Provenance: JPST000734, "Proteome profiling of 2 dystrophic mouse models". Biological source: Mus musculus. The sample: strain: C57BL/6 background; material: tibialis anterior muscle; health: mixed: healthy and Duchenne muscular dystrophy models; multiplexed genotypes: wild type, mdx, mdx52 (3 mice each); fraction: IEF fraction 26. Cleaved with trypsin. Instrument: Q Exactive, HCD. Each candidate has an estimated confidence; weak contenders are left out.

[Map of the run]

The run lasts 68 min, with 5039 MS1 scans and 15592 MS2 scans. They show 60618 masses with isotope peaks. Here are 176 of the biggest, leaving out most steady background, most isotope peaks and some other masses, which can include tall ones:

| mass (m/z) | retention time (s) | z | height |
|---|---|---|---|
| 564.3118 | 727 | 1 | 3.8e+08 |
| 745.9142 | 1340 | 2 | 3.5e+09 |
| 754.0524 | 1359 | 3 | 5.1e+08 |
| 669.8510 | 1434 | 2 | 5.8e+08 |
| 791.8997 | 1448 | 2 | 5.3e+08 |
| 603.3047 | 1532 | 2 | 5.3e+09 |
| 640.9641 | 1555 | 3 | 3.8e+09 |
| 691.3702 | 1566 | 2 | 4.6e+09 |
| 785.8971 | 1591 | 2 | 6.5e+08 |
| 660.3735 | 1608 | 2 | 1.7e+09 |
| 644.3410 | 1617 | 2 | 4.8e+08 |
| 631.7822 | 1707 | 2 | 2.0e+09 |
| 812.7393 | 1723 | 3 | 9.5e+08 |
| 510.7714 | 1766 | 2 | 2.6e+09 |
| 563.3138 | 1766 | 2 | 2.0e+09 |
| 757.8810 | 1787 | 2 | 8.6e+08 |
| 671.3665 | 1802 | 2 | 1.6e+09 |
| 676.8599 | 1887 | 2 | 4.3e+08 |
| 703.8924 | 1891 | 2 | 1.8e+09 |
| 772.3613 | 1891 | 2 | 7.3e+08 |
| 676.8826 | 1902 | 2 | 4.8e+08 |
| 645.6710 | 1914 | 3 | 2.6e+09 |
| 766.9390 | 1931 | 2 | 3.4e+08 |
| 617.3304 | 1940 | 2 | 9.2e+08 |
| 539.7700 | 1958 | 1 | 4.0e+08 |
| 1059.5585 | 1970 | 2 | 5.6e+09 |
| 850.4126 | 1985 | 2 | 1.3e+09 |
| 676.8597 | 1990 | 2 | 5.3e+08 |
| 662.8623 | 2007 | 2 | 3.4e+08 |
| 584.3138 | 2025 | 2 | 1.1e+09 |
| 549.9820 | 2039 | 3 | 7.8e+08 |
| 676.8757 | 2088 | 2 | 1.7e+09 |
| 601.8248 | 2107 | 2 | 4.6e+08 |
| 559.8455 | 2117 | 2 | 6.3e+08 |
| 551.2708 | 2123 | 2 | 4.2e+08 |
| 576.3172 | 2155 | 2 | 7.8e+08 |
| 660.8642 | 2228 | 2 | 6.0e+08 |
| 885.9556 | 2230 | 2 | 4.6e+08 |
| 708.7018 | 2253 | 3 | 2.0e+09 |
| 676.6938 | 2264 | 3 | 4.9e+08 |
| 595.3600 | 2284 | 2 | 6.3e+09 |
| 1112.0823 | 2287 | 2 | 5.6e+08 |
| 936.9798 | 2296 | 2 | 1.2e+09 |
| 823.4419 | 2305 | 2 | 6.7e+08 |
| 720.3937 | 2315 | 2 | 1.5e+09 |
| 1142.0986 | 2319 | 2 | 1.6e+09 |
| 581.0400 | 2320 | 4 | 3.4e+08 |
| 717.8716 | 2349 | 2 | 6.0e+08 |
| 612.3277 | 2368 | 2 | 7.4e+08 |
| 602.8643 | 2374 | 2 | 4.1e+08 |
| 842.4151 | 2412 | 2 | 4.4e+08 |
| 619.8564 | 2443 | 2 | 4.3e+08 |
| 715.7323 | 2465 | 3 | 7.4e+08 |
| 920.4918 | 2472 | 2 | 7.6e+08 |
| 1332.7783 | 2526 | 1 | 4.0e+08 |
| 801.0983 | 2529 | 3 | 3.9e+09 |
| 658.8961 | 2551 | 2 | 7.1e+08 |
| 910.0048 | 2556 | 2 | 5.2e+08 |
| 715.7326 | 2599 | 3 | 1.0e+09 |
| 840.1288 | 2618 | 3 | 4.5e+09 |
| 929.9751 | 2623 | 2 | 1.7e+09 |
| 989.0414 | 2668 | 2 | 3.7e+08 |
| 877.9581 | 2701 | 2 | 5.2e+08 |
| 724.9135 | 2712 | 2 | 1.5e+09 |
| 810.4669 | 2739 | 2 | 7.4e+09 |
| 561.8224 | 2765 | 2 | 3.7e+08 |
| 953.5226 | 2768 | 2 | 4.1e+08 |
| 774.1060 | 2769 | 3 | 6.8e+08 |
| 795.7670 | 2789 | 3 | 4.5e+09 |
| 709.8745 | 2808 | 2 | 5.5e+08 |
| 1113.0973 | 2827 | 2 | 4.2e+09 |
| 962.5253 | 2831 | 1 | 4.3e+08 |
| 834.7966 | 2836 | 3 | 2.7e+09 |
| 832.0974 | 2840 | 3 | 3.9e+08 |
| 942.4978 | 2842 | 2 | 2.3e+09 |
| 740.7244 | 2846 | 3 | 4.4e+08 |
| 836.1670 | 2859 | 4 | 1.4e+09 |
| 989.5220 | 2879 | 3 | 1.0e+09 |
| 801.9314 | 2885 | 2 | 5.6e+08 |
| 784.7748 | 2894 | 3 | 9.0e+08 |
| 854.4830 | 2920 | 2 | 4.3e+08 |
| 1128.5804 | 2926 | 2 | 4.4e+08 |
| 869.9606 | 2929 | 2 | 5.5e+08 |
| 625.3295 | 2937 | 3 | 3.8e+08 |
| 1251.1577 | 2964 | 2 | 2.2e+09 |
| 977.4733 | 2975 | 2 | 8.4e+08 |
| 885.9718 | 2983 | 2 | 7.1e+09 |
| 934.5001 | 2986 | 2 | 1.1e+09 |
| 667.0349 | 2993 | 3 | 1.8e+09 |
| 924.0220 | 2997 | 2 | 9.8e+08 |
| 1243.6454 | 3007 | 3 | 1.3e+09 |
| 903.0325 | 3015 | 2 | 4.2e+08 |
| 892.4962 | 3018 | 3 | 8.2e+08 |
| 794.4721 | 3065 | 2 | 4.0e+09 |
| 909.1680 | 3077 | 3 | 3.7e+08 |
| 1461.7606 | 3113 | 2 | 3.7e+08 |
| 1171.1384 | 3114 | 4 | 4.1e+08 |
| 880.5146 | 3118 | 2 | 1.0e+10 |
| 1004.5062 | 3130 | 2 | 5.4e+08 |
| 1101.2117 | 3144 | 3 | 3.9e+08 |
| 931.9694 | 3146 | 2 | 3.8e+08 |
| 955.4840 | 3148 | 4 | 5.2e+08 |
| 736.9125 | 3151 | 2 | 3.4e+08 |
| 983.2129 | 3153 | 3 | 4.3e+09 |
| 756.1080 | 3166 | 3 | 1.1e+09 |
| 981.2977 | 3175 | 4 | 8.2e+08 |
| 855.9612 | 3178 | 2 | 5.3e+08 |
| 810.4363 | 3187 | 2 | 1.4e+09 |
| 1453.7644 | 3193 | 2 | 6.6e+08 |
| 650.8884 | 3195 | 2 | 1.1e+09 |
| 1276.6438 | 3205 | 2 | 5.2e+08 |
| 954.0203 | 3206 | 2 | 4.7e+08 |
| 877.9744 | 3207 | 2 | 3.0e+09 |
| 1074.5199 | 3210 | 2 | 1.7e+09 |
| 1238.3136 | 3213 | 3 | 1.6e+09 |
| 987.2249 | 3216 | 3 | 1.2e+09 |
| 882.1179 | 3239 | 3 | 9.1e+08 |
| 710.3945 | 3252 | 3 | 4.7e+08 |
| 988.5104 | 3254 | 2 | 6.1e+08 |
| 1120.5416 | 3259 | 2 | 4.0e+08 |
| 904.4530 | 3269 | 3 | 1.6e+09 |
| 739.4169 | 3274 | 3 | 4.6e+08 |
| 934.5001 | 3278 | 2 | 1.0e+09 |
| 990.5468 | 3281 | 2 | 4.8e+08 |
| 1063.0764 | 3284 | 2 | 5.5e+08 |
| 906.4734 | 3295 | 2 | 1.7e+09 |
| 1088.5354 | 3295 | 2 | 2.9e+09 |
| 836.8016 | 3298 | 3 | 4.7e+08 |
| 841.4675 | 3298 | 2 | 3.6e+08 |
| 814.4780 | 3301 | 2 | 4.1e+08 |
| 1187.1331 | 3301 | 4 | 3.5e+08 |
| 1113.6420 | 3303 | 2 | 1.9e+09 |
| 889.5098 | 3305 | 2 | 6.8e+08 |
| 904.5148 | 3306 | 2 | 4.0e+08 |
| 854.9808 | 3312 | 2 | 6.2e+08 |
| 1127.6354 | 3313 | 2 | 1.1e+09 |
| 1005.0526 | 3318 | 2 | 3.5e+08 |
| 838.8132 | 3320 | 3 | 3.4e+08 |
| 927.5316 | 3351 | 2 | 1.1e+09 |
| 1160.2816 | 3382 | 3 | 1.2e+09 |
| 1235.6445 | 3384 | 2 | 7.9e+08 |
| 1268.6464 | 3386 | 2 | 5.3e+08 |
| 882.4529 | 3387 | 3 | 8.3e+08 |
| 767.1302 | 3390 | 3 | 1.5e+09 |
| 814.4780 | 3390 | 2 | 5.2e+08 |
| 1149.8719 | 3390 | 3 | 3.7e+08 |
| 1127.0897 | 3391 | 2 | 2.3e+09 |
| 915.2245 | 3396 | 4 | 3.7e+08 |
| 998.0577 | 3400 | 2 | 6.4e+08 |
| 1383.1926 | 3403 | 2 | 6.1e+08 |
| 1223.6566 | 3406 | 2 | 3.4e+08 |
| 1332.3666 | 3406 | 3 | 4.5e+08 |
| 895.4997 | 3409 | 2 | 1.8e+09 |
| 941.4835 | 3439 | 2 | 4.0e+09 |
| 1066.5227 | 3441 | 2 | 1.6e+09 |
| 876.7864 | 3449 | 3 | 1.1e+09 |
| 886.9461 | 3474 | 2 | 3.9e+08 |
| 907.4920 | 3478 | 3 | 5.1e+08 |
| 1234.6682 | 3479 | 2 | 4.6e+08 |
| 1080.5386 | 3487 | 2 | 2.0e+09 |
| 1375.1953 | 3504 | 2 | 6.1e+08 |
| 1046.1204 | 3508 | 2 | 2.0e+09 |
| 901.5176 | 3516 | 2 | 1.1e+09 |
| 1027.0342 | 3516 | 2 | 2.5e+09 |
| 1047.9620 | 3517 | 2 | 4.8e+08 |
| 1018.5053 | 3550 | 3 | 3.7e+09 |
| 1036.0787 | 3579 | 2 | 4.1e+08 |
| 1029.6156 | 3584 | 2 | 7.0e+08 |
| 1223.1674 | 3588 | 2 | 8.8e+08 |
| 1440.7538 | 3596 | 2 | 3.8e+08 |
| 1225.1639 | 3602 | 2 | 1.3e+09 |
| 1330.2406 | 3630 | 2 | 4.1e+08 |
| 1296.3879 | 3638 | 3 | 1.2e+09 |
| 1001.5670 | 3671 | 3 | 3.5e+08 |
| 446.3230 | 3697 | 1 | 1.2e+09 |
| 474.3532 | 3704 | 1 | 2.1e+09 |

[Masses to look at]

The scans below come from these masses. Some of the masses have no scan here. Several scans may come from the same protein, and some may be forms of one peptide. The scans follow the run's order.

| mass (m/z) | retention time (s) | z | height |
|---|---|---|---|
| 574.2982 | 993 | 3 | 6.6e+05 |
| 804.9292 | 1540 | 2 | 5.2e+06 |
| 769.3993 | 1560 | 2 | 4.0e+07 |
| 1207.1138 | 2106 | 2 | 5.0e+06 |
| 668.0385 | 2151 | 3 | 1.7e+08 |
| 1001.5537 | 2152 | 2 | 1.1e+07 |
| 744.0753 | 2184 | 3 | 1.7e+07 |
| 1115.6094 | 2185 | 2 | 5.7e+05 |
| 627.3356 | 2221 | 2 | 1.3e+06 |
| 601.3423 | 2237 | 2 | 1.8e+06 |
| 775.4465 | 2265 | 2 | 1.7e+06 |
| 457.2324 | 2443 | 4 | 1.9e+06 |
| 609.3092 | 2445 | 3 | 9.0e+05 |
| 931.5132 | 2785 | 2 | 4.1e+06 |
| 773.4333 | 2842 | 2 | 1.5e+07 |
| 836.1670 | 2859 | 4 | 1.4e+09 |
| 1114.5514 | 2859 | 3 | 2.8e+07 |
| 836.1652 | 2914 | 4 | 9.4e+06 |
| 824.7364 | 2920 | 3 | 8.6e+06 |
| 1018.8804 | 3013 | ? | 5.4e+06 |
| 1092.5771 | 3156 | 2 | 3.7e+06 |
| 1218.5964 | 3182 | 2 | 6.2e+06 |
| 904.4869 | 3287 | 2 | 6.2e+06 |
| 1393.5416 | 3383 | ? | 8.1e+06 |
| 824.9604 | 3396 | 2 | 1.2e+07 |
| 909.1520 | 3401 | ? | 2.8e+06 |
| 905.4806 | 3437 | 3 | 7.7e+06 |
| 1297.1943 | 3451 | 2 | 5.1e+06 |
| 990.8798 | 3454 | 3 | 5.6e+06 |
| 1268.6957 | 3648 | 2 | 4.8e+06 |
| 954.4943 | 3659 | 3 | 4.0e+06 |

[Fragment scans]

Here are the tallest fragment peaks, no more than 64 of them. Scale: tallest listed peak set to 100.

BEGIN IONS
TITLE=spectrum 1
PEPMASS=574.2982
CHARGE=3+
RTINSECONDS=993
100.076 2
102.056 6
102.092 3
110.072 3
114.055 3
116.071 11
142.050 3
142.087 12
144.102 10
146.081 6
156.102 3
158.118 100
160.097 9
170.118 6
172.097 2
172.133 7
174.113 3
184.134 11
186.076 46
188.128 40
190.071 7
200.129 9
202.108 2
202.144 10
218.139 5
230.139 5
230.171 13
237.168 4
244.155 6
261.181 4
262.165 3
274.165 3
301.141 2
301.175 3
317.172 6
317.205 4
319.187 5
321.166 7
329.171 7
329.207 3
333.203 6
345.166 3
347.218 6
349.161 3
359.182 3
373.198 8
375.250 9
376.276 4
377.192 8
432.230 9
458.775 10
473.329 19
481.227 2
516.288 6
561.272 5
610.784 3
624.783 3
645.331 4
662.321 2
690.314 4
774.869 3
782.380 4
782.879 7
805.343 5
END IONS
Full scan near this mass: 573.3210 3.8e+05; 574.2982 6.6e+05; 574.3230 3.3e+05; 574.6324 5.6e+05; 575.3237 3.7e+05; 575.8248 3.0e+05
Labelled peaks: 376.276 -> y1, 473.329 -> y2, 237.168 -> y2++, 458.775 -> y6++, 516.288 -> y7++, 645.331 -> y9++, 317.205 -> b1, 432.230 -> b2, 561.272 -> b3, 690.314 -> b4, 805.343 -> b5, 481.227 -> b6++, 624.783 -> b9++, 662.321 -> a4, 102.056 -> Imm-E, 230.171 -> intact tag
Assignment: (+229.16)-SDEEDRASEPK(+229.16)
P(correct): 99%
From: Zinc finger CCCH domain-containing protein 18 (Zc3h18, Q0P678)

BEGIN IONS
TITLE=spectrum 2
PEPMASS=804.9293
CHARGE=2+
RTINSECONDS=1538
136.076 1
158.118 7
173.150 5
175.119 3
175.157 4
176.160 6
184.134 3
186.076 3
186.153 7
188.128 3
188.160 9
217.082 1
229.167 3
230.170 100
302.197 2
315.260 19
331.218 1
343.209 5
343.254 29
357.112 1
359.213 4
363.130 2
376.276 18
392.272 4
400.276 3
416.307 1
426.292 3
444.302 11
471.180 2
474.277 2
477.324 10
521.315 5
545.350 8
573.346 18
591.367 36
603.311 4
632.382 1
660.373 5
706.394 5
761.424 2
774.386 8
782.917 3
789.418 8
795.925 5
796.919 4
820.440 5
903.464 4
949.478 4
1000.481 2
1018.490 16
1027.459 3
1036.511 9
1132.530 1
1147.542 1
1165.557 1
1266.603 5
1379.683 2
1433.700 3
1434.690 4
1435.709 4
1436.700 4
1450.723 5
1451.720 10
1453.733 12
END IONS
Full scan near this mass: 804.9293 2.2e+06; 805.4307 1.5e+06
Labelled peaks: 376.276 -> y1, 477.324 -> y2, 591.367 -> y3, 706.394 -> y4, 820.440 -> y5, 949.478 -> y6, 1036.511 -> y7, 1165.557 -> y8, 1266.603 -> y9, 343.254 -> b1, 444.302 -> b2, 573.346 -> b3, 660.373 -> b4, 789.418 -> b5, 903.464 -> b6, 1018.490 -> b7, 1132.530 -> b8, 1147.542 -> y8-H2O, 426.292 -> b2-H2O, 1000.481 -> b7-H2O, 315.260 -> a1, 416.307 -> a2, 545.350 -> a3, 632.382 -> a4, 761.424 -> a5, 795.925 -> parent-H2O++, 217.082 -> int(ES), 230.170 -> intact tag
Assignment: (+229.16)-LTESENDNTK(+229.16)
P(correct): 99%
From: PDZ and LIM domain protein 5 (Pdlim5, Q8CI51)

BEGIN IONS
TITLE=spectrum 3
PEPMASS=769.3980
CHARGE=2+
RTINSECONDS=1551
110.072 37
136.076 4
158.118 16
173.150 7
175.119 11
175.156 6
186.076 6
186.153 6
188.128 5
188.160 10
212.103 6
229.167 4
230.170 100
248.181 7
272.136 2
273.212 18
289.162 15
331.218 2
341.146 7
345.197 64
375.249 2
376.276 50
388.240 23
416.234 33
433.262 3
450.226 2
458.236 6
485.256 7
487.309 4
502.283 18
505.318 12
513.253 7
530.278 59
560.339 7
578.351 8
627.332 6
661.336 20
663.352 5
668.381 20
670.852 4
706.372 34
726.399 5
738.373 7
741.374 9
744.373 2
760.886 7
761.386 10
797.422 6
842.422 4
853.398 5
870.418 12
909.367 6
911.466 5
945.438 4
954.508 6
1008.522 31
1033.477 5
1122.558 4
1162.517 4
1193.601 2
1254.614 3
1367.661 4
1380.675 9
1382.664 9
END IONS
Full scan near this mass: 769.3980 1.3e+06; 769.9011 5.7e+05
Labelled peaks: 376.276 -> y1, 505.318 -> y2, 668.381 -> y3, 797.422 -> y4, 911.466 -> y5, 1008.522 -> y6, 1122.558 -> y7, 1193.601 -> y8, 345.197 -> b1, 416.234 -> b2, 530.278 -> b3, 627.332 -> b4, 741.374 -> b5, 870.418 -> b6, 1033.477 -> b7, 1162.517 -> b8, 487.309 -> y2-H2O, 513.253 -> b3-NH3, 388.240 -> a2, 502.283 -> a3, 842.422 -> a6, 760.886 -> parent-NH3++, 212.103 -> int(NP), 341.146 -> int(PNE), 136.076 -> Imm-Y, 230.170 -> intact tag, 761.386 -> parent-NH3++ 13C
Assignment: (+229.16)-N(+0.98)ANPNEYEK(+229.16)
P(correct): 99%
From: Myosin-binding protein C, slow-type (Mybpc1, Q6P6L5)

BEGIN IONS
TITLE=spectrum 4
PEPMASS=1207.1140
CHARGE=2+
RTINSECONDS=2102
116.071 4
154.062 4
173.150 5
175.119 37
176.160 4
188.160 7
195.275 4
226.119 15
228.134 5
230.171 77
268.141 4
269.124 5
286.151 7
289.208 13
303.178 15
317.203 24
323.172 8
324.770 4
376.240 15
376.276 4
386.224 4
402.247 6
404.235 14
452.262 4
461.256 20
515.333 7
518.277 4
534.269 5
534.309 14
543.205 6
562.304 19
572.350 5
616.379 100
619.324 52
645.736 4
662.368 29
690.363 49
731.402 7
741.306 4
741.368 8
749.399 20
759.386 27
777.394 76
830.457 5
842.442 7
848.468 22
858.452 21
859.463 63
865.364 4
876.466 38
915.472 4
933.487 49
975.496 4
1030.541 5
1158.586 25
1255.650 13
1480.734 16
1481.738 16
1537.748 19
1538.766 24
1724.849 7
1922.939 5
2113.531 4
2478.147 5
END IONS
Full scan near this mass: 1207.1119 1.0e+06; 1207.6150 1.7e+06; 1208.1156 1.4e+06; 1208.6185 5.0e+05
Labelled peaks: 175.119 -> y1, 303.178 -> y2, 402.247 -> y3, 515.333 -> y4, 616.379 -> y5, 731.402 -> y6, 859.463 -> y7, 1158.586 -> y10, 1480.734 -> y13, 317.203 -> b1, 404.235 -> b2, 461.256 -> b3, 562.304 -> b4, 619.324 -> b5, 690.363 -> b6, 777.394 -> b7, 876.466 -> b8, 933.487 -> b9, 1030.541 -> b10, 1255.650 -> b12, 286.151 -> y2-NH3, 842.442 -> y7-NH3, 386.224 -> b2-H2O, 759.386 -> b7-H2O, 858.452 -> b8-H2O, 915.472 -> b9-H2O, 289.208 -> a1, 376.240 -> a2, 534.309 -> a4, 662.368 -> a6, 749.399 -> a7, 848.468 -> a8, 226.119 -> int(PQ), 228.134 -> int(VQ), 323.172 -> int(PPQ), 543.205 -> int(PSDQD), 230.171 -> intact tag, 1481.738 -> y13 13C
Assignment: (+229.16)-SSGTGASVGPPQPSDQDTLVQR
P(correct): 99%
From: PDZ and LIM domain protein 5 (Pdlim5, Q8CI51)

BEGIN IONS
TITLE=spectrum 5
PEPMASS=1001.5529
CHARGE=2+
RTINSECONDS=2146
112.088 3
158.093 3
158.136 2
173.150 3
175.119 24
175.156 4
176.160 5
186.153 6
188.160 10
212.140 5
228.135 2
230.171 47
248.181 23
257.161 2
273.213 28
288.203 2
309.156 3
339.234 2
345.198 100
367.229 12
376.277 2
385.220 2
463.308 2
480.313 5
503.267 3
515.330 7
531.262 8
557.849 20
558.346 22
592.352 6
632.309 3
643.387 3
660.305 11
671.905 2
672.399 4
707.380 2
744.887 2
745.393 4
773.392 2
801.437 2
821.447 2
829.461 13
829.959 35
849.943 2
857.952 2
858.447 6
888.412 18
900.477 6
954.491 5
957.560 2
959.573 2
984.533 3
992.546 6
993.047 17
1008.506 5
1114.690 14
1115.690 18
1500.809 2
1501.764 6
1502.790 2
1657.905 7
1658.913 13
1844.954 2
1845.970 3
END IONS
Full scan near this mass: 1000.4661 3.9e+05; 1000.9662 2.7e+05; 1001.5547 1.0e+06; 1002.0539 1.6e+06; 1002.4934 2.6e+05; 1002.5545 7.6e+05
Labelled peaks: 175.119 -> y1, 288.203 -> y2, 515.330 -> y4, 643.387 -> y5, 1114.690 -> y7, 557.849 -> y7++, 671.905 -> y9++, 1657.905 -> y12, 829.461 -> y12++, 345.198 -> b1, 531.262 -> b3, 660.305 -> b4, 773.392 -> b5, 888.412 -> b6, 857.952 -> b11++, 158.093 -> y1-NH3, 385.220 -> y3-NH3, 503.267 -> a3, 632.309 -> a4, 745.393 -> a5, 992.546 -> parent-H2O++, 993.047 -> parent-NH3++, 228.135 -> int(IN), 112.088 -> Imm-R-NH3, 230.171 -> intact tag, 558.346 -> y7++ 13C, 1115.690 -> y7 13C, 1658.913 -> y12 13C
Assignment: (+229.16)-DGEEIDK(+229.16)NQINIR
P(correct): 99%
From: Myosin-binding protein C, slow-type (Mybpc1, Q6P6L5)

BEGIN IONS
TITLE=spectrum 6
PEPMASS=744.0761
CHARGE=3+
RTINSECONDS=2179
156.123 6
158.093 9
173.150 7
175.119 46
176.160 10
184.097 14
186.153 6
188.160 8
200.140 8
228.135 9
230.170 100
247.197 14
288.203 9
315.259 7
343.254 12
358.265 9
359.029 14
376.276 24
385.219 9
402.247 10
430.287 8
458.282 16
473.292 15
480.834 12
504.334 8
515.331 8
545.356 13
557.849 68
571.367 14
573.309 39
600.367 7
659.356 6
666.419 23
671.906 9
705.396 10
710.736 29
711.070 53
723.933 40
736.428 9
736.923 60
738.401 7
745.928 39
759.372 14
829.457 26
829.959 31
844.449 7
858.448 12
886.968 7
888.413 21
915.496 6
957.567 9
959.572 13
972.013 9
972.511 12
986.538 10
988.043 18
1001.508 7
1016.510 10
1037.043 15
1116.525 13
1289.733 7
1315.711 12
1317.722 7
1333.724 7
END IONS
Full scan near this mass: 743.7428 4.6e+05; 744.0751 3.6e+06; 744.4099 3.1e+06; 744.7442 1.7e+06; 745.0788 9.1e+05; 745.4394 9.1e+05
Compared with scan 5, the neutral mass is about 228.12 Da heavier. Recurring here: that scan's y1, y2, y4, y7++, y9++ and y12++. Shifted by that mass: scan 5's b1 to 573.309 (b2 here), b3 to 759.372 (b4 here), b4 to 888.413 (b5 here), b5 to 1001.508 (b6 here), b6 to 1116.525 (b7 here).
Labelled peaks: 175.119 -> y1, 288.203 -> y2, 402.247 -> y3, 515.331 -> y4, 557.849 -> y7++, 671.906 -> y9++, 736.428 -> y10++, 829.457 -> y12++, 886.968 -> y13++, 458.282 -> b1, 573.309 -> b2, 759.372 -> b4, 888.413 -> b5, 1001.508 -> b6, 1116.525 -> b7, 858.448 -> b10++, 972.013 -> b12++, 158.093 -> y1-NH3, 385.219 -> y3-NH3, 430.287 -> a1, 738.401 -> parent-NH3+++, 600.367 -> int(K(+229.16)NQ), 230.170 -> intact tag, 829.959 -> y12++ 13C, 972.511 -> b12++ 13C
Assignment: (+229.16)-K(+100.02)DGEEIDK(+229.16)NQINIR
P(correct): 90%
From: Myosin-binding protein C, slow-type (Mybpc1, Q6P6L5)

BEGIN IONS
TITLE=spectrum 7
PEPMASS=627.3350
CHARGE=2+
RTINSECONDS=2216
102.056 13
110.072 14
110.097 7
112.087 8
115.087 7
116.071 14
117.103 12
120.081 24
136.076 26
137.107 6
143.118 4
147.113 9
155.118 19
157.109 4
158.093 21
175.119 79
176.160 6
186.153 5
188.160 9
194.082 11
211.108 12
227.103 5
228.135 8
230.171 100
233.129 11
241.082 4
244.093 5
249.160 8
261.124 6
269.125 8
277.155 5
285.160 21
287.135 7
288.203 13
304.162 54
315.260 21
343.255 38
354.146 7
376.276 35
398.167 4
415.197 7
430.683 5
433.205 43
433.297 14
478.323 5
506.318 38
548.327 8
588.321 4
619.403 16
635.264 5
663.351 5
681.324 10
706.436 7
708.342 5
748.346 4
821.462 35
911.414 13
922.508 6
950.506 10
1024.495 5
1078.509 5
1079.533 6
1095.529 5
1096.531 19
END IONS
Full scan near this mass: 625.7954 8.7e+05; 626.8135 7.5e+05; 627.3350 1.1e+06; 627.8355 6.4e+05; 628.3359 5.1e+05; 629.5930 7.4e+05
Labelled peaks: 175.119 -> y1, 304.162 -> y2, 433.205 -> y3, 635.264 -> y5, 748.346 -> y6, 911.414 -> y7, 343.255 -> b1, 506.318 -> b2, 619.403 -> b3, 706.436 -> b4, 821.462 -> b5, 950.506 -> b6, 157.109 -> y1-H2O, 158.093 -> y1-NH3, 287.135 -> y2-NH3, 415.197 -> y3-H2O, 315.260 -> a1, 478.323 -> a2, 922.508 -> a6, 249.160 -> int(YL-CO), 277.155 -> int(YL), 102.056 -> Imm-E, 112.087 -> Imm-R-NH3, 136.076 -> Imm-Y, 230.171 -> intact tag
Assignment: (+229.16)-LYLSDEER
P(correct): 99%
From: Pleckstrin homology domain-containing family M member 1 (Plekhm1, Q7TSI1)

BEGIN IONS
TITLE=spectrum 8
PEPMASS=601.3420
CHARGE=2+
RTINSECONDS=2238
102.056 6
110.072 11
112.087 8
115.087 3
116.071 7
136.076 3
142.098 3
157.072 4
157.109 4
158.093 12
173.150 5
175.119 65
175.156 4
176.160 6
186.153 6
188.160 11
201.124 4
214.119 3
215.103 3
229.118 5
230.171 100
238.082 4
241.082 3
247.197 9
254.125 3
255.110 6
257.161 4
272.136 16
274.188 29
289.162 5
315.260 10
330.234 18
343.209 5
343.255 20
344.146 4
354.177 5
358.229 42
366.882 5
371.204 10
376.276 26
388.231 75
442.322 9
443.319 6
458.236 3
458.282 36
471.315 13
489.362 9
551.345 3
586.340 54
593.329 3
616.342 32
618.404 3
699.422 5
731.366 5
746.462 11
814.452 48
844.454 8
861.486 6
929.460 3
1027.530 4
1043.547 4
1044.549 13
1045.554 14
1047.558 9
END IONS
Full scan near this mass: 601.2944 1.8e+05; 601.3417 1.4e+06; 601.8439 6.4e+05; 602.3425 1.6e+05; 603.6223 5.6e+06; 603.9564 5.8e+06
Labelled peaks: 175.119 -> y1, 289.162 -> y2, 388.231 -> y3, 616.342 -> y5, 731.366 -> y6, 844.454 -> y7, 358.229 -> b1, 471.315 -> b2, 586.340 -> b3, 699.422 -> b4, 814.452 -> b5, 157.109 -> y1-H2O, 158.093 -> y1-NH3, 272.136 -> y2-NH3, 371.204 -> y3-NH3, 330.234 -> a1, 443.319 -> a2, 201.124 -> int(ID-CO), 214.119 -> int(VN), 215.103 -> int(DV), 229.118 -> int(ID), 344.146 -> int(DLD), 112.087 -> Imm-R-NH3, 230.171 -> intact tag
Assignment: (+229.16)-QIDLDVNR
P(correct): 99%
From: USP6 N-terminal-like protein (Usp6nl, Q80XC3)

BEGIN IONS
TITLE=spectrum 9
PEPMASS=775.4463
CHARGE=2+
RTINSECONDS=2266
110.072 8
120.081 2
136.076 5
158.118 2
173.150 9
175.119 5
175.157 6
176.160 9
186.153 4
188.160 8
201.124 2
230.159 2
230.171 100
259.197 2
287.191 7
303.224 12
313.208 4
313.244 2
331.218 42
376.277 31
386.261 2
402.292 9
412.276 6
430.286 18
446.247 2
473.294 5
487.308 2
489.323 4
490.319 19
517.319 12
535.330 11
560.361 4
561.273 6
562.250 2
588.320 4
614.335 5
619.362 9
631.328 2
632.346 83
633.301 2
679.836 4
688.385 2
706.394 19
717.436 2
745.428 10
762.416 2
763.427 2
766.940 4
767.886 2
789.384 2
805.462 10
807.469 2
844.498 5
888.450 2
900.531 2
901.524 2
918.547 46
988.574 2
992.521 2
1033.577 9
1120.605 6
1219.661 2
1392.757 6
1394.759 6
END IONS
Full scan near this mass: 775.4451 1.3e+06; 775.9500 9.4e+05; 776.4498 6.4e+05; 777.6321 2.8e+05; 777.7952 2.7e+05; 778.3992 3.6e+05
Labelled peaks: 376.277 -> y1, 490.319 -> y2, 619.362 -> y3, 706.394 -> y4, 805.462 -> y5, 918.547 -> y6, 1033.577 -> y7, 1120.605 -> y8, 331.218 -> b1, 430.286 -> b2, 517.319 -> b3, 632.346 -> b4, 745.428 -> b5, 844.498 -> b6, 473.294 -> y2-NH3, 688.385 -> y4-H2O, 900.531 -> y6-H2O, 901.524 -> y6-NH3, 412.276 -> b2-H2O, 614.335 -> b4-H2O, 303.224 -> a1, 402.292 -> a2, 489.323 -> a3, 717.436 -> a5, 766.940 -> parent-NH3++, 230.171 -> intact tag
Assignment: (+229.16)-TVSN(+0.98)LVSENK(+229.16)
P(correct): 99%
From: Nebulin (Neb, A0A571BF58)

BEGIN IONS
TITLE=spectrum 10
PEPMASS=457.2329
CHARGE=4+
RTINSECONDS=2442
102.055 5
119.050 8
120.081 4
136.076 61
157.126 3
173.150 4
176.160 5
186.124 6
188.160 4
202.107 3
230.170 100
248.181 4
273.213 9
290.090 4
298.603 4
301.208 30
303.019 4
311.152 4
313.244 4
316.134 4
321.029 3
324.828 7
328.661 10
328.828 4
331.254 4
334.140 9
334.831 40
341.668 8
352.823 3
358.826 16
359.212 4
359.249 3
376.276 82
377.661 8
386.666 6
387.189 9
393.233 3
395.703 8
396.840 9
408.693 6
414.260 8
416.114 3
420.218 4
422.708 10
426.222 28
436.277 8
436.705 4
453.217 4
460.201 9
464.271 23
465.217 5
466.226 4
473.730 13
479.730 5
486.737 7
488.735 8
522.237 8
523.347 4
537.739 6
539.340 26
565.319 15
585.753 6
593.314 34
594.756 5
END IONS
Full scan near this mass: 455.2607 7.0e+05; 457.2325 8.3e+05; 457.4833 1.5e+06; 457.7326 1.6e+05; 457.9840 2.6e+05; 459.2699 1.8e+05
Labelled peaks: 376.276 -> y1, 539.340 -> y2, 453.217 -> y5++, 301.208 -> b1, 464.271 -> b2, 593.314 -> b3, 359.249 -> y1-NH3, 273.213 -> a1, 436.277 -> a2, 565.319 -> a3, 102.055 -> Imm-E, 136.076 -> Imm-Y, 230.170 -> intact tag
Assignment: (+229.16)-AYELQSDNVYK(+229.16) and a calcium ion in place of two protons (+37.947 Da), position not fixed by the fragments
P(correct): 90%
From: Nebulin (Neb, A0A571BF58)

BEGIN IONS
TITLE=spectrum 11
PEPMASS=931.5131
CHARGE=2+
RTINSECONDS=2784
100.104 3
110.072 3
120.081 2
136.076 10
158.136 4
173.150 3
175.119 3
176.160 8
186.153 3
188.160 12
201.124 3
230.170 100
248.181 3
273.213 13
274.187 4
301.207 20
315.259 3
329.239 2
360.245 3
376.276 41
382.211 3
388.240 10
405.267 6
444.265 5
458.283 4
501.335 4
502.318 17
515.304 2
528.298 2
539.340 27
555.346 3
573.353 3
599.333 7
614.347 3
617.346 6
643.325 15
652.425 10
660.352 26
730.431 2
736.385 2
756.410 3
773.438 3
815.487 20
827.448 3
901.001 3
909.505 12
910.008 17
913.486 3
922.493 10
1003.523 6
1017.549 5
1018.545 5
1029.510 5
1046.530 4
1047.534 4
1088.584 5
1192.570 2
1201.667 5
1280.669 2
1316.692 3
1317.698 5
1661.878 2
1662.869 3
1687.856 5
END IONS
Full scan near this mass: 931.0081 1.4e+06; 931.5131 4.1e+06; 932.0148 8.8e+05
Labelled peaks: 376.276 -> y1, 539.340 -> y2, 652.425 -> y3, 815.487 -> y4, 1017.549 -> y6, 1088.584 -> y7, 1201.667 -> y8, 1316.692 -> y9, 301.207 -> b1, 388.240 -> b2, 273.213 -> a1, 360.245 -> a2, 136.076 -> Imm-Y, 230.170 -> intact tag, 1018.545 -> y6 13C, 1317.698 -> y9 13C
Assignment: (+229.16)-ASRDIASDYLYK(+229.16) isolated at M+2
P(correct): 90%
From: Nebulin (Neb, A0A571BF58)

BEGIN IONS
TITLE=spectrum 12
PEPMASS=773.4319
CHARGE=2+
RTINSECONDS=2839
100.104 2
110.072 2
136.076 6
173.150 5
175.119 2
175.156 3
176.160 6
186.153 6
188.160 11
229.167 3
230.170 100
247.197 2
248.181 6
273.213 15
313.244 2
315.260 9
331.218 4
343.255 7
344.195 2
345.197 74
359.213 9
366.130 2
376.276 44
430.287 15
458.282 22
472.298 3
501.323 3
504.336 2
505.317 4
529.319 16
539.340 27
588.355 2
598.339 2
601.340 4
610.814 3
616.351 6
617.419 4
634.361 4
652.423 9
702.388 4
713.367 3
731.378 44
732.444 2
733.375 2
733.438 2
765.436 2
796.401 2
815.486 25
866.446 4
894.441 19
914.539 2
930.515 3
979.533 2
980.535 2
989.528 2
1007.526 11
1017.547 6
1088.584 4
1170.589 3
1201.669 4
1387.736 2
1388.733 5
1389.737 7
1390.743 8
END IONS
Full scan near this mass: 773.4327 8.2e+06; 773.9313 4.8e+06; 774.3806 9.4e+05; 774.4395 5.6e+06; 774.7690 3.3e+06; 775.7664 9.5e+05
Labelled peaks: 376.276 -> y1, 539.340 -> y2, 652.423 -> y3, 815.486 -> y4, 930.515 -> y5, 1017.547 -> y6, 1088.584 -> y7, 1201.669 -> y8, 601.340 -> y8++, 345.197 -> b1, 458.282 -> b2, 529.319 -> b3, 616.351 -> b4, 731.378 -> b5, 894.441 -> b6, 1007.526 -> b7, 1170.589 -> b8, 598.339 -> b4-H2O, 713.367 -> b5-H2O, 430.287 -> a2, 501.323 -> a3, 588.355 -> a4, 866.446 -> a6, 979.533 -> a7, 366.130 -> int(SDY), 136.076 -> Imm-Y, 230.170 -> intact tag, 980.535 -> a7 13C
Assignment: (+229.16)-DIASDYLYK(+229.16)
P(correct): 99%
From: Nebulin (Neb, A0A571BF58)

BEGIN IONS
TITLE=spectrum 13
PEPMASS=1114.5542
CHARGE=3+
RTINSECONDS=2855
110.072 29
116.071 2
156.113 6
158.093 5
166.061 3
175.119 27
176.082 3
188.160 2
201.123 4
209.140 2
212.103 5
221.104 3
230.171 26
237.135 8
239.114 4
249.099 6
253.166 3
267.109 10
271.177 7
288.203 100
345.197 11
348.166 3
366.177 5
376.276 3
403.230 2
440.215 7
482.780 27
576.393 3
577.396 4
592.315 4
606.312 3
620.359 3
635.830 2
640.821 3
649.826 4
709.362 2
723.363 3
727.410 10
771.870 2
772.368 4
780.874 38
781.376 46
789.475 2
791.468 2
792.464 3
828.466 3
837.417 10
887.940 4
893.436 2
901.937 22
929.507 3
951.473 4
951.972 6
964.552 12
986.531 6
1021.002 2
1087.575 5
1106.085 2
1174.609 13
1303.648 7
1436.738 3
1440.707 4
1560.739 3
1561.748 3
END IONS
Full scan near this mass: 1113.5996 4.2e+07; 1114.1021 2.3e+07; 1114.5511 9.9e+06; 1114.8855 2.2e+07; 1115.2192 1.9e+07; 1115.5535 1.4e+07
Labelled peaks: 175.119 -> y1, 288.203 -> y2, 403.230 -> y3, 727.410 -> y6, 828.466 -> y7, 929.507 -> y8, 986.531 -> y9, 1087.575 -> y10, 1174.609 -> y11, 1303.648 -> y12, 1440.707 -> y13, 345.197 -> b1, 964.552 -> b4, 482.780 -> b4++, 606.312 -> b6++, 649.826 -> b7++, 723.363 -> b8++, 1560.739 -> b9, 780.874 -> b9++, 837.417 -> b10++, 901.937 -> b11++, 951.473 -> b12++, 158.093 -> y1-NH3, 271.177 -> y2-NH3, 640.821 -> b7-H2O++, 771.870 -> b9-H2O++, 772.368 -> b9-NH3++, 209.140 -> int(VH-CO), 212.103 -> int(PN), 237.135 -> int(VH), 239.114 -> int(HE-CO), 249.099 -> int(HE-H2O), 267.109 -> int(HE), 348.166 -> int(EVH-H2O), 366.177 -> int(EVH), 440.215 -> int(PNID), 620.359 -> int(K(+229.16)FD), 110.072 -> Imm-H, 230.171 -> intact tag, 781.376 -> b9++ 13C, 951.972 -> b12++ 13C, 1561.748 -> b9 13C
Assignment: (+229.16)-DK(+229.16)FDSC(+57.02)SFDLEVHESTGTTPNIDIR
P(correct): 99%
From: Myosin-binding protein C, slow-type (Mybpc1, Q6P6L5)

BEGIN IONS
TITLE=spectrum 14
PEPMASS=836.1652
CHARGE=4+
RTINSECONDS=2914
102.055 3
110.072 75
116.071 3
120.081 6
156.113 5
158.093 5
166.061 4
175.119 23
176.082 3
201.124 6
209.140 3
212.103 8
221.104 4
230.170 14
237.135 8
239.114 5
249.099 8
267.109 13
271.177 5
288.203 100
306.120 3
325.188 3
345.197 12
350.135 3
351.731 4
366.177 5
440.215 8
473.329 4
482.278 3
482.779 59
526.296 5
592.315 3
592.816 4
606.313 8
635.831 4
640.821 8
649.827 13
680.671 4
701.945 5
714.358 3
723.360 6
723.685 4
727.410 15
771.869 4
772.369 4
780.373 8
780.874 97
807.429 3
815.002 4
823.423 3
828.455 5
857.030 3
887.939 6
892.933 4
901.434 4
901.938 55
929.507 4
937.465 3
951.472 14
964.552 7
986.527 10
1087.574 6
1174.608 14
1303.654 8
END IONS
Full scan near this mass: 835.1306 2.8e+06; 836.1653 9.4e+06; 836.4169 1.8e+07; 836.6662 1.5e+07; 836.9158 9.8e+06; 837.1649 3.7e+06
Same neutral mass as scan 13, in a different charge state. The peaks in common include scan 13's y2, y6, y7, y8, y9, y10, y11 and y12.
Labelled peaks: 175.119 -> y1, 288.203 -> y2, 727.410 -> y6, 828.455 -> y7, 929.507 -> y8, 986.527 -> y9, 1087.574 -> y10, 1174.608 -> y11, 1303.654 -> y12, 345.197 -> b1, 351.731 -> b2++, 964.552 -> b4, 482.779 -> b4++, 526.296 -> b5++, 606.313 -> b6++, 649.827 -> b7++, 723.360 -> b8++, 780.874 -> b9++, 901.938 -> b11++, 951.472 -> b12++, 158.093 -> y1-NH3, 271.177 -> y2-NH3, 640.821 -> b7-H2O++, 714.358 -> b8-H2O++, 771.869 -> b9-H2O++, 892.933 -> b11-H2O++, 209.140 -> int(VH-CO), 212.103 -> int(PN), 237.135 -> int(VH), 239.114 -> int(HE-CO), 249.099 -> int(HE-H2O), 267.109 -> int(HE), 325.188 -> int(PNI), 350.135 -> int(FDS), 366.177 -> int(EVH), 440.215 -> int(PNID), 102.055 -> Imm-E, 110.072 -> Imm-H, 120.081 -> Imm-F, 230.170 -> intact tag, 772.369 -> b9-H2O++ 13C
Assignment: (+229.16)-DK(+229.16)FDSC(+57.02)SFDLEVHESTGTTPNIDIR
P(correct): 99%
From: Myosin-binding protein C, slow-type (Mybpc1, Q6P6L5)

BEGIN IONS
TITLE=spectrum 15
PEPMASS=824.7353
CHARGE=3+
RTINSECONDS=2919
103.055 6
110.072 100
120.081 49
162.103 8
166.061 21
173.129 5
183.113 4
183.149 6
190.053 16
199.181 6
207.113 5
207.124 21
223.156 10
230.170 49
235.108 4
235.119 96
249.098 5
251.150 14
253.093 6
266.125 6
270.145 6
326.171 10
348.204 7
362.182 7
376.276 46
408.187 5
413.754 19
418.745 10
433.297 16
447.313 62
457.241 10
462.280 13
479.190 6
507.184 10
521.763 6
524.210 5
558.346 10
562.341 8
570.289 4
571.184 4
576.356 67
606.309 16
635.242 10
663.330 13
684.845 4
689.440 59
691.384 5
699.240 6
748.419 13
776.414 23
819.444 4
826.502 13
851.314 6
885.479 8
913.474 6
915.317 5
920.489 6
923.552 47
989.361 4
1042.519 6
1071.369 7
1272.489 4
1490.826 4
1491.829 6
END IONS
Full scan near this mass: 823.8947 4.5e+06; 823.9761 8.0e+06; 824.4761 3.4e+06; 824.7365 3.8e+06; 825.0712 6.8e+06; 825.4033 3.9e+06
Labelled peaks: 376.276 -> y1, 447.313 -> y2, 576.356 -> y3, 689.440 -> y4, 826.502 -> y5, 413.754 -> y5++, 923.552 -> y6, 462.280 -> y6++, 190.053 -> b1, 571.184 -> b4, 699.240 -> b5, 915.317 -> b7, 558.346 -> y3-H2O, 507.184 -> b4-CH4SO, 635.242 -> b5-CH4SO, 851.314 -> b7-CH4SO, 1071.369 -> b9-H2O, 207.113 -> int(SF-CO), 207.124 -> int(PH-CO), 223.156 -> int(HL-CO), 235.108 -> int(SF), 235.119 -> int(PH), 251.150 -> int(HL), 253.093 -> int(DH), 266.125 -> int(HQ), 348.204 -> int(LPH), 110.072 -> Imm-H, 120.081 -> Imm-F, 230.170 -> intact tag
Assignment: (+42.01)-M(+15.99)EDHQTDSSISFLPHLEAK(+229.16)
P(correct): 99%
From: Cardiotrophin-1 (Ctf1, A0A0U1RNJ2)

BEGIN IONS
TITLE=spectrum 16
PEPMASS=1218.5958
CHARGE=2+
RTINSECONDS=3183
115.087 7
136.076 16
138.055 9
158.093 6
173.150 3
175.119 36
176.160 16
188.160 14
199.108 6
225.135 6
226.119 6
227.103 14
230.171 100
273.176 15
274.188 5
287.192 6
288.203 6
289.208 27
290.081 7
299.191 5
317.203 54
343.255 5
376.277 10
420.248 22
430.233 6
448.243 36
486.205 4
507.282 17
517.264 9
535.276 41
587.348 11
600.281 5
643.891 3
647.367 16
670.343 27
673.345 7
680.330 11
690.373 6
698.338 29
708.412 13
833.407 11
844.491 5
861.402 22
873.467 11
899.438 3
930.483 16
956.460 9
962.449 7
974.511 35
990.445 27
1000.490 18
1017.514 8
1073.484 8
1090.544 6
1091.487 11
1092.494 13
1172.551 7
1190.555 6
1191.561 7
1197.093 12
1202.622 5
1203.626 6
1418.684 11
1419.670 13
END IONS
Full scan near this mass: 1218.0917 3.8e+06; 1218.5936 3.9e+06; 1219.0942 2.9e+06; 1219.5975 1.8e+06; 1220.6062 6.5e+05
Labelled peaks: 175.119 -> y1, 274.188 -> y2, 690.373 -> y5, 1017.514 -> y8, 317.203 -> b1, 448.243 -> b2, 535.276 -> b3, 698.338 -> b4, 861.402 -> b5, 990.445 -> b6, 1091.487 -> b7, 1190.555 -> b8, 1418.684 -> b10, 158.093 -> y1-NH3, 673.345 -> y5-NH3, 899.438 -> y7-NH3, 1000.490 -> y8-NH3, 430.233 -> b2-H2O, 517.264 -> b3-H2O, 680.330 -> b4-H2O, 1073.484 -> b7-H2O, 1172.551 -> b8-H2O, 289.208 -> a1, 420.248 -> a2, 507.282 -> a3, 670.343 -> a4, 833.407 -> a5, 962.449 -> a6, 199.108 -> int(TP), 227.103 -> int(PE), 136.076 -> Imm-Y, 230.171 -> intact tag, 1092.494 -> b7 13C, 1191.561 -> b8 13C
Assignment: (+229.16)-SMSYYETVLDTPEMQ(+0.98)RVR isolated at M+1
P(correct): 90%
From: Nebulin (Neb, A0A571BF58)

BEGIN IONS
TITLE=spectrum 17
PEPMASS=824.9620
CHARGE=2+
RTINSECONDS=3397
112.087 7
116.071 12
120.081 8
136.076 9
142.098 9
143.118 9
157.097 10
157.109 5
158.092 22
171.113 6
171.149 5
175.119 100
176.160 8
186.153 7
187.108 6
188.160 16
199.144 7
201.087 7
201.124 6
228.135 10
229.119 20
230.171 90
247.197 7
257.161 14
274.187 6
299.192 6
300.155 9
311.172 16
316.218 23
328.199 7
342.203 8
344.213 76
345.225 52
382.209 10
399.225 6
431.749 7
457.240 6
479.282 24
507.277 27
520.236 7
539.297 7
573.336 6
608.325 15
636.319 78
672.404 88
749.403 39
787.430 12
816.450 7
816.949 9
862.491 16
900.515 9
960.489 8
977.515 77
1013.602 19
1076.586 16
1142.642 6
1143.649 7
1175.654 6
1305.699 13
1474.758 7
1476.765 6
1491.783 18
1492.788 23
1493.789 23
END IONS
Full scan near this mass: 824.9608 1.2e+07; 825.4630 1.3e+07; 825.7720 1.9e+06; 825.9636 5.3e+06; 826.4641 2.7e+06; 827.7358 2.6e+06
Labelled peaks: 175.119 -> y1, 274.187 -> y2, 345.225 -> y3, 573.336 -> y5, 672.404 -> y6, 787.430 -> y7, 900.515 -> y8, 1013.602 -> y9, 1142.642 -> y10, 1305.699 -> y11, 344.213 -> b1, 507.277 -> b2, 636.319 -> b3, 749.403 -> b4, 862.491 -> b5, 977.515 -> b6, 1076.586 -> b7, 1175.654 -> b8, 157.109 -> y1-H2O, 158.092 -> y1-NH3, 257.161 -> y2-NH3, 328.199 -> y3-NH3, 457.240 -> y4-NH3, 960.489 -> b6-NH3, 316.218 -> a1, 479.282 -> a2, 608.325 -> a3, 816.450 -> parent-NH3++, 143.118 -> int(AV-CO), 171.113 -> int(AV), 171.149 -> int(VV-CO), 199.144 -> int(VV), 201.087 -> int(EA), 201.124 -> int(LD-CO), 229.119 -> int(LD), 300.155 -> int(VEA), 342.203 -> int(LLD), 399.225 -> int(VVEA), 112.087 -> Imm-R-NH3, 136.076 -> Imm-Y, 230.171 -> intact tag, 816.949 -> parent-NH3++ 13C, 1143.649 -> y10 13C
Assignment: (+229.16)-NYELLDVVEAVR
P(correct): 99%
From: E3 ubiquitin-protein ligase RNF31 (Rnf31, Q924T7)

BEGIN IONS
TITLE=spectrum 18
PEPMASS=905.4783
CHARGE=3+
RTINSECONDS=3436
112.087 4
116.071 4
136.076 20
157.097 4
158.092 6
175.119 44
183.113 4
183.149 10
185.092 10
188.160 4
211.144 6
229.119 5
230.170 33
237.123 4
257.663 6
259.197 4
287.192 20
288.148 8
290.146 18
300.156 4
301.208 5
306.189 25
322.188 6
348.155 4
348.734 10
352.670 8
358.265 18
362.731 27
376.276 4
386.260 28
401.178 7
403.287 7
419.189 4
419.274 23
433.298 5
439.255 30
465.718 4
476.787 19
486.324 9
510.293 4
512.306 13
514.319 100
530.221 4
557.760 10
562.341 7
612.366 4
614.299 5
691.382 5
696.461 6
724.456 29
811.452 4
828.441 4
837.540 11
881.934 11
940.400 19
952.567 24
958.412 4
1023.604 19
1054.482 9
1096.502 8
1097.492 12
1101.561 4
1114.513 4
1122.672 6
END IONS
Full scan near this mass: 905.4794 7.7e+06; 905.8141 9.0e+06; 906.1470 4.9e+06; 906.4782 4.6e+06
Labelled peaks: 175.119 -> y1, 290.146 -> y2, 419.189 -> y3, 288.148 -> y4++, 352.670 -> y5++, 465.718 -> y7++, 1114.513 -> y9, 557.760 -> y9++, 614.299 -> y10++, 881.934 -> y15++, 287.192 -> b1, 386.260 -> b2, 514.319 -> b3, 724.456 -> b5, 837.540 -> b6, 952.567 -> b7, 1023.604 -> b8, 1122.672 -> b9, 158.092 -> y1-NH3, 401.178 -> y3-H2O, 1096.502 -> y9-H2O, 1097.492 -> y9-NH3, 259.197 -> a1, 358.265 -> a2, 486.324 -> a3, 696.461 -> a5, 157.097 -> int(PS-CO), 183.149 -> int(PL-CO), 185.092 -> int(PS), 211.144 -> int(PL), 229.119 -> int(LD), 300.156 -> int(LDA), 439.255 -> int(PLLD), 510.293 -> int(PLLDA), 530.221 -> int(ERED), 112.087 -> Imm-R-NH3, 136.076 -> Imm-Y, 230.170 -> intact tag
Assignment: (+229.16)-GVQPLLDAVTTYLPSPEEREDR
P(correct): 99%
From: Ribosome-releasing factor 2, mitochondrial (Gfm2, Q8R2Q4)

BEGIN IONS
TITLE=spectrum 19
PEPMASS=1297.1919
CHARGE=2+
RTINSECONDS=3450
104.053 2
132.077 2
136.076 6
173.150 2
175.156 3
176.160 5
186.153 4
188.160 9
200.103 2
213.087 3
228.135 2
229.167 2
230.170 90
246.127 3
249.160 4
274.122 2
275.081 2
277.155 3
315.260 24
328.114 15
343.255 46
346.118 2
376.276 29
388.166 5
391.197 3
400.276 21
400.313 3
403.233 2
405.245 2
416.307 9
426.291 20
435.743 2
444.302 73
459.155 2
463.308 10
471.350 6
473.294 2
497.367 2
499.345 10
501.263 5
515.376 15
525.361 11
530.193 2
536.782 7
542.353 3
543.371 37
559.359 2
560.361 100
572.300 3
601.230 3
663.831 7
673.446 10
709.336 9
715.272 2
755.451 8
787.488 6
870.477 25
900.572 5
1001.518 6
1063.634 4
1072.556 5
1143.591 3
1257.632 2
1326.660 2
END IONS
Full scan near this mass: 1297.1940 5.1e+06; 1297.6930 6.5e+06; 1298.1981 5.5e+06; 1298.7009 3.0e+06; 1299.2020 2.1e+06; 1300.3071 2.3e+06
Labelled peaks: 376.276 -> y1, 463.308 -> y2, 560.361 -> y3, 673.446 -> y4, 787.488 -> y5, 900.572 -> y6, 1063.634 -> y7, 343.255 -> b1, 444.302 -> b2, 543.371 -> b3, 755.451 -> b5, 870.477 -> b6, 1001.518 -> b7, 1072.556 -> b8, 1143.591 -> b9, 1257.632 -> b10, 542.353 -> y3-H2O, 426.291 -> b2-H2O, 525.361 -> b3-H2O, 315.260 -> a1, 416.307 -> a2, 515.376 -> a3, 213.087 -> int(PD), 228.135 -> int(LN), 246.127 -> int(C(+57.02)I-CO), 249.160 -> int(IY-CO), 274.122 -> int(C(+57.02)I), 275.081 -> int(NC(+57.02)), 277.155 -> int(IY), 328.114 -> int(PDD), 346.118 -> int(ANC(+57.02)), 388.166 -> int(NC(+57.02)I), 391.197 -> int(YLN), 459.155 -> int(PDDM), 530.193 -> int(PDDMA), 601.230 -> int(PDDMAA), 104.053 -> Imm-M, 136.076 -> Imm-Y, 230.170 -> intact tag
Assignment: (+229.16)-LTVPDDMAANC(+57.02)IYLNIPSK(+229.16)
P(correct): 99%
From: N(G),N(G)-dimethylarginine dimethylaminohydrolase 1 (Ddah1, Q9CWS0)

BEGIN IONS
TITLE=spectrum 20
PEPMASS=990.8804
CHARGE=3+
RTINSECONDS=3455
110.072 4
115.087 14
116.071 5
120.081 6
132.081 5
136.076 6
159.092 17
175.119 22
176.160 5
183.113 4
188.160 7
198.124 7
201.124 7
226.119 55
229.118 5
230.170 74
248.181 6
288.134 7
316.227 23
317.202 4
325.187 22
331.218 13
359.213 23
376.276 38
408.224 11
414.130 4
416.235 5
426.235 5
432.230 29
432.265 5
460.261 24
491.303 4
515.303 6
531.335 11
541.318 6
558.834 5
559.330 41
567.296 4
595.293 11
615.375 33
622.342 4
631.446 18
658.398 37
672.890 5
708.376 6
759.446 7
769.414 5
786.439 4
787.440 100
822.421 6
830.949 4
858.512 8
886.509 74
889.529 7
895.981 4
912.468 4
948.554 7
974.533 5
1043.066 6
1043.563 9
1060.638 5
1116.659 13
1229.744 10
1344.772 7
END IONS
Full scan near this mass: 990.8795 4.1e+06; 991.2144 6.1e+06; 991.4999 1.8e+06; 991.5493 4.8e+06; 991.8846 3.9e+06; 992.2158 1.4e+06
Labelled peaks: 175.119 -> y1, 631.446 -> y3, 316.227 -> y3++, 889.529 -> y5, 1116.659 -> y8, 558.834 -> y8++, 1229.744 -> y9, 615.375 -> y9++, 1344.772 -> y10, 672.890 -> y10++, 1043.066 -> y16++, 359.213 -> b1, 460.261 -> b2, 559.330 -> b3, 658.398 -> b4, 787.440 -> b5, 886.509 -> b6, 541.318 -> b3-H2O, 331.218 -> a1, 432.265 -> a2, 531.335 -> a3, 759.446 -> a5, 858.512 -> a6, 183.113 -> int(TV-H2O), 198.124 -> int(PQ-CO), 201.124 -> int(TV), 226.119 -> int(PQ), 229.118 -> int(VE), 288.134 -> int(TW), 325.187 -> int(VPQ), 426.235 -> int(PQVT), 159.092 -> Imm-W, 230.170 -> intact tag, 1043.563 -> y16++ 13C
Assignment: (+229.16)-ETVVEVPQVTWEDIGGLE(+14.02)DVK(+229.16)R
P(correct): 70%
Not ruled out: (+229.16)-ETVVEVPQVTWEDIGGLED(+14.02)VK(+229.16)R (20%)
These differ only in where the modification sits.
From: Transitional endoplasmic reticulum ATPase (Vcp, Q01853)

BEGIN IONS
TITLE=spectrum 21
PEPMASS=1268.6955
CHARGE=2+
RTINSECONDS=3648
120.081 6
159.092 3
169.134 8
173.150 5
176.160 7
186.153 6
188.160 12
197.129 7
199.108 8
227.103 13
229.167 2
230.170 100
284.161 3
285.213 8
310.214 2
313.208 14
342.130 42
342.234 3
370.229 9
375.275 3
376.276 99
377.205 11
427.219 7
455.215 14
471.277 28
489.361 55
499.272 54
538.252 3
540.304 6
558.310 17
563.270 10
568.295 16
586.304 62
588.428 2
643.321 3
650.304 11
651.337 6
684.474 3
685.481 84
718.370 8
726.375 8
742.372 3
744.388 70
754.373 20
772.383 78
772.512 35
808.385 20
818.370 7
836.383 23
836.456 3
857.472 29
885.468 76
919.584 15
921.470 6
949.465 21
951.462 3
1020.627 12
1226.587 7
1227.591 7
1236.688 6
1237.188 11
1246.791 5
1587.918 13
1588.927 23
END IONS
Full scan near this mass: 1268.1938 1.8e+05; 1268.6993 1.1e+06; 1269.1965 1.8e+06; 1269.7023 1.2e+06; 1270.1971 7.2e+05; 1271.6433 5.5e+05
Labelled peaks: 376.276 -> y1, 489.361 -> y2, 588.428 -> y3, 685.481 -> y4, 772.512 -> y5, 919.584 -> y6, 1020.627 -> y7, 1246.791 -> y9, 1587.918 -> y12, 377.205 -> b1, 563.270 -> b3, 650.304 -> b4, 836.383 -> b5, 949.465 -> b6, 370.229 -> b2-CH4SO, 499.272 -> b3-CH4SO, 586.304 -> b4-CH4SO, 772.383 -> b5-CH4SO, 818.370 -> b5-H2O, 885.468 -> b6-CH4SO, 1226.587 -> b9-CH4SO, 808.385 -> a5, 921.470 -> a6, 1236.688 -> parent-CH4SO++, 284.161 -> int(SPV), 310.214 -> int(PVL), 342.130 -> int(PED), 455.215 -> int(IPED), 568.295 -> int(PEDLL), 120.081 -> Imm-F, 159.092 -> Imm-W, 230.170 -> intact tag, 1227.591 -> b9-CH4SO 13C, 1237.188 -> parent-CH4SO++ 13C, 1588.927 -> y12 13C
Assignment: (+229.16)-M(+15.99)GESWIPEDLLTFSPVLK(+229.16)
P(correct): 99%
From: Heme A synthase COX15 (Cox15, Q8BJ03)

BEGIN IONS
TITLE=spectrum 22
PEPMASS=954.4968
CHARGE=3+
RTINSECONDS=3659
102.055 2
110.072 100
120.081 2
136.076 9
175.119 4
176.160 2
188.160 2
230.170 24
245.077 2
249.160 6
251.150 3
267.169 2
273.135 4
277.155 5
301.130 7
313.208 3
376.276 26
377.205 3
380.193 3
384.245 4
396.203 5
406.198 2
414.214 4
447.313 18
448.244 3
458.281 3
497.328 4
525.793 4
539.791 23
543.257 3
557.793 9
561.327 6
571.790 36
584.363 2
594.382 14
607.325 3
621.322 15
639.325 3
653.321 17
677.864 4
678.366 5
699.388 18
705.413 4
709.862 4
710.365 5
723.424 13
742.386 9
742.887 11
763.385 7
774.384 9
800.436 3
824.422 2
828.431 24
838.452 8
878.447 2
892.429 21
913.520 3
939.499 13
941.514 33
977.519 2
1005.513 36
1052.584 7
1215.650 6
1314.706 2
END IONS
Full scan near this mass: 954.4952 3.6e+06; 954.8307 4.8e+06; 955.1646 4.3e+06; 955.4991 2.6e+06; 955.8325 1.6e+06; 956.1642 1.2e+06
Labelled peaks: 376.276 -> y1, 447.313 -> y2, 594.382 -> y3, 723.424 -> y4, 838.452 -> y5, 939.499 -> y6, 1052.584 -> y7, 1215.650 -> y8, 1314.706 -> y9, 377.205 -> b1, 448.244 -> b2, 561.327 -> b3, 763.385 -> b5, 892.429 -> b6, 1005.513 -> b7, 571.790 -> b8++, 653.321 -> b9++, 709.862 -> b10++, 774.384 -> b11++, 705.413 -> y4-H2O, 384.245 -> b2-CH4SO, 497.328 -> b3-CH4SO, 584.363 -> b4-CH4SO, 699.388 -> b5-CH4SO, 828.431 -> b6-CH4SO, 941.514 -> b7-CH4SO, 977.519 -> a7, 245.077 -> int(DE), 249.160 -> int(YL-CO), 251.150 -> int(LH), 273.135 -> int(HY-CO), 277.155 -> int(YL), 301.130 -> int(HY), 380.193 -> int(ELH), 406.198 -> int(YLE), 414.214 -> int(LHY), 543.257 -> int(ELHY), 102.055 -> Imm-E, 110.072 -> Imm-H, 120.081 -> Imm-F, 136.076 -> Imm-Y, 230.170 -> intact tag, 710.365 -> b10++ 13C
Assignment: (+229.16)-M(+15.99)AISDELHYLEVYLTDEFAK(+229.16)
P(correct): 99%
From: Vacuolar protein sorting-associated protein 35 (Vps35, Q9EQH3)

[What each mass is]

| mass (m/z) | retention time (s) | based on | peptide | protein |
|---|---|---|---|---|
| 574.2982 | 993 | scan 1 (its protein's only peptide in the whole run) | (+229.16)-SDEEDRASEPK(+229.16) | Zc3h18 (rests on one peptide) |
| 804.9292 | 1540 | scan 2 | (+229.16)-LTESENDNTK(+229.16) | Pdlim5 |
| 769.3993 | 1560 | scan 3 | (+229.16)-N(+0.98)ANPNEYEK(+229.16) | Mybpc1 |
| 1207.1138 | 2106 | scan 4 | (+229.16)-SSGTGASVGPPQPSDQDTLVQR | Pdlim5 |
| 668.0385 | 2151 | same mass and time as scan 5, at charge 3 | (+229.16)-DGEEIDK(+229.16)NQINIR | Mybpc1 |
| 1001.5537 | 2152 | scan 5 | (+229.16)-DGEEIDK(+229.16)NQINIR | Mybpc1 |
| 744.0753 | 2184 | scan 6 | (+229.16)-K(+100.02)DGEEIDK(+229.16)NQINIR | Mybpc1 |
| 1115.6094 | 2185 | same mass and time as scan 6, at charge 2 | (+229.16)-K(+100.02)DGEEIDK(+229.16)NQINIR | Mybpc1 |
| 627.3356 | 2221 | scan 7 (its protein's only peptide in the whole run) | (+229.16)-LYLSDEER | Plekhm1 (rests on one peptide) |
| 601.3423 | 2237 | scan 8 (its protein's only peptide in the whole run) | (+229.16)-QIDLDVNR | Usp6nl (rests on one peptide) |
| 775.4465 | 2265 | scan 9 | (+229.16)-TVSN(+0.98)LVSENK(+229.16) | Neb |
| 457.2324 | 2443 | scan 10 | (+229.16)-AYELQSDNVYK(+229.16), carrying a calcium ion in place of two protons (+37.947 Da) at an undetermined site | Neb |
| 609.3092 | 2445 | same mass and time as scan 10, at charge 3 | (+229.16)-AYELQSDNVYK(+229.16) with a calcium ion in place of two protons (+37.947 Da); the site is not settled | Neb |
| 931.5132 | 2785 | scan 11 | (+229.16)-ASRDIASDYLYK(+229.16) isolated at M+2 | Neb |
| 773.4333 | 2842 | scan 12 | (+229.16)-DIASDYLYK(+229.16) | Neb |
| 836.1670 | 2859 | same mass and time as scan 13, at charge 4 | (+229.16)-DK(+229.16)FDSC(+57.02)SFDLEVHESTGTTPNIDIR | Mybpc1 |
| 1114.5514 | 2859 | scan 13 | (+229.16)-DK(+229.16)FDSC(+57.02)SFDLEVHESTGTTPNIDIR | Mybpc1 |
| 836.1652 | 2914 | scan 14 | (+229.16)-DK(+229.16)FDSC(+57.02)SFDLEVHESTGTTPNIDIR | Mybpc1 |
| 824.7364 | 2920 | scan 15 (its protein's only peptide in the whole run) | (+42.01)-M(+15.99)EDHQTDSSISFLPHLEAK(+229.16) | Ctf1 (rests on one peptide) |
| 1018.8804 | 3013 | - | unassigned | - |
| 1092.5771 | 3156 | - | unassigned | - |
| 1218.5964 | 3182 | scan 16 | (+229.16)-SMSYYETVLDTPEMQ(+0.98)RVR isolated at M+1 | Neb |
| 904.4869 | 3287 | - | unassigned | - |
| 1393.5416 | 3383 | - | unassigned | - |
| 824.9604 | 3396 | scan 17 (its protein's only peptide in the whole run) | (+229.16)-NYELLDVVEAVR | Rnf31 (rests on one peptide) |
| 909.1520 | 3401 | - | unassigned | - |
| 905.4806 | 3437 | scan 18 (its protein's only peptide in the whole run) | (+229.16)-GVQPLLDAVTTYLPSPEEREDR | Gfm2 (rests on one peptide) |
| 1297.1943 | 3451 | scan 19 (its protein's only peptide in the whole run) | (+229.16)-LTVPDDMAANC(+57.02)IYLNIPSK(+229.16) | Ddah1 (rests on one peptide) |
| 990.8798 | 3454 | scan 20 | (+229.16)-ETVVEVPQVTWEDIGGLE(+14.02)DVK(+229.16)R (site uncertain) | Vcp |
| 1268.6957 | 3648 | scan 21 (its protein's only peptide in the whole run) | (+229.16)-M(+15.99)GESWIPEDLLTFSPVLK(+229.16) | Cox15 (rests on one peptide) |
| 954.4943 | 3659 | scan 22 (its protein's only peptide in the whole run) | (+229.16)-M(+15.99)AISDELHYLEVYLTDEFAK(+229.16) | Vps35 (rests on one peptide) |

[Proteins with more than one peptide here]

- Scans 2 and 4: 2 peptides of PDZ and LIM domain protein 5 (Pdlim5, Q8CI51). These scans cover residues 295-304 and 381-402 of its 591 residues.
- Scans 3, 5, 6, 13 and 14: 4 peptides of Myosin-binding protein C, slow-type (Mybpc1, Q6P6L5). These scans cover residues 149-173, 217-225 and 858-871 of its 1124 residues.
- Scans 9, 10, 11, 12 and 16: 5 peptides of Nebulin (Neb, A0A571BF58). These scans cover residues 4342-4352, 4480-4491, 6401-6410 and 6850-6867 of its 7523 residues.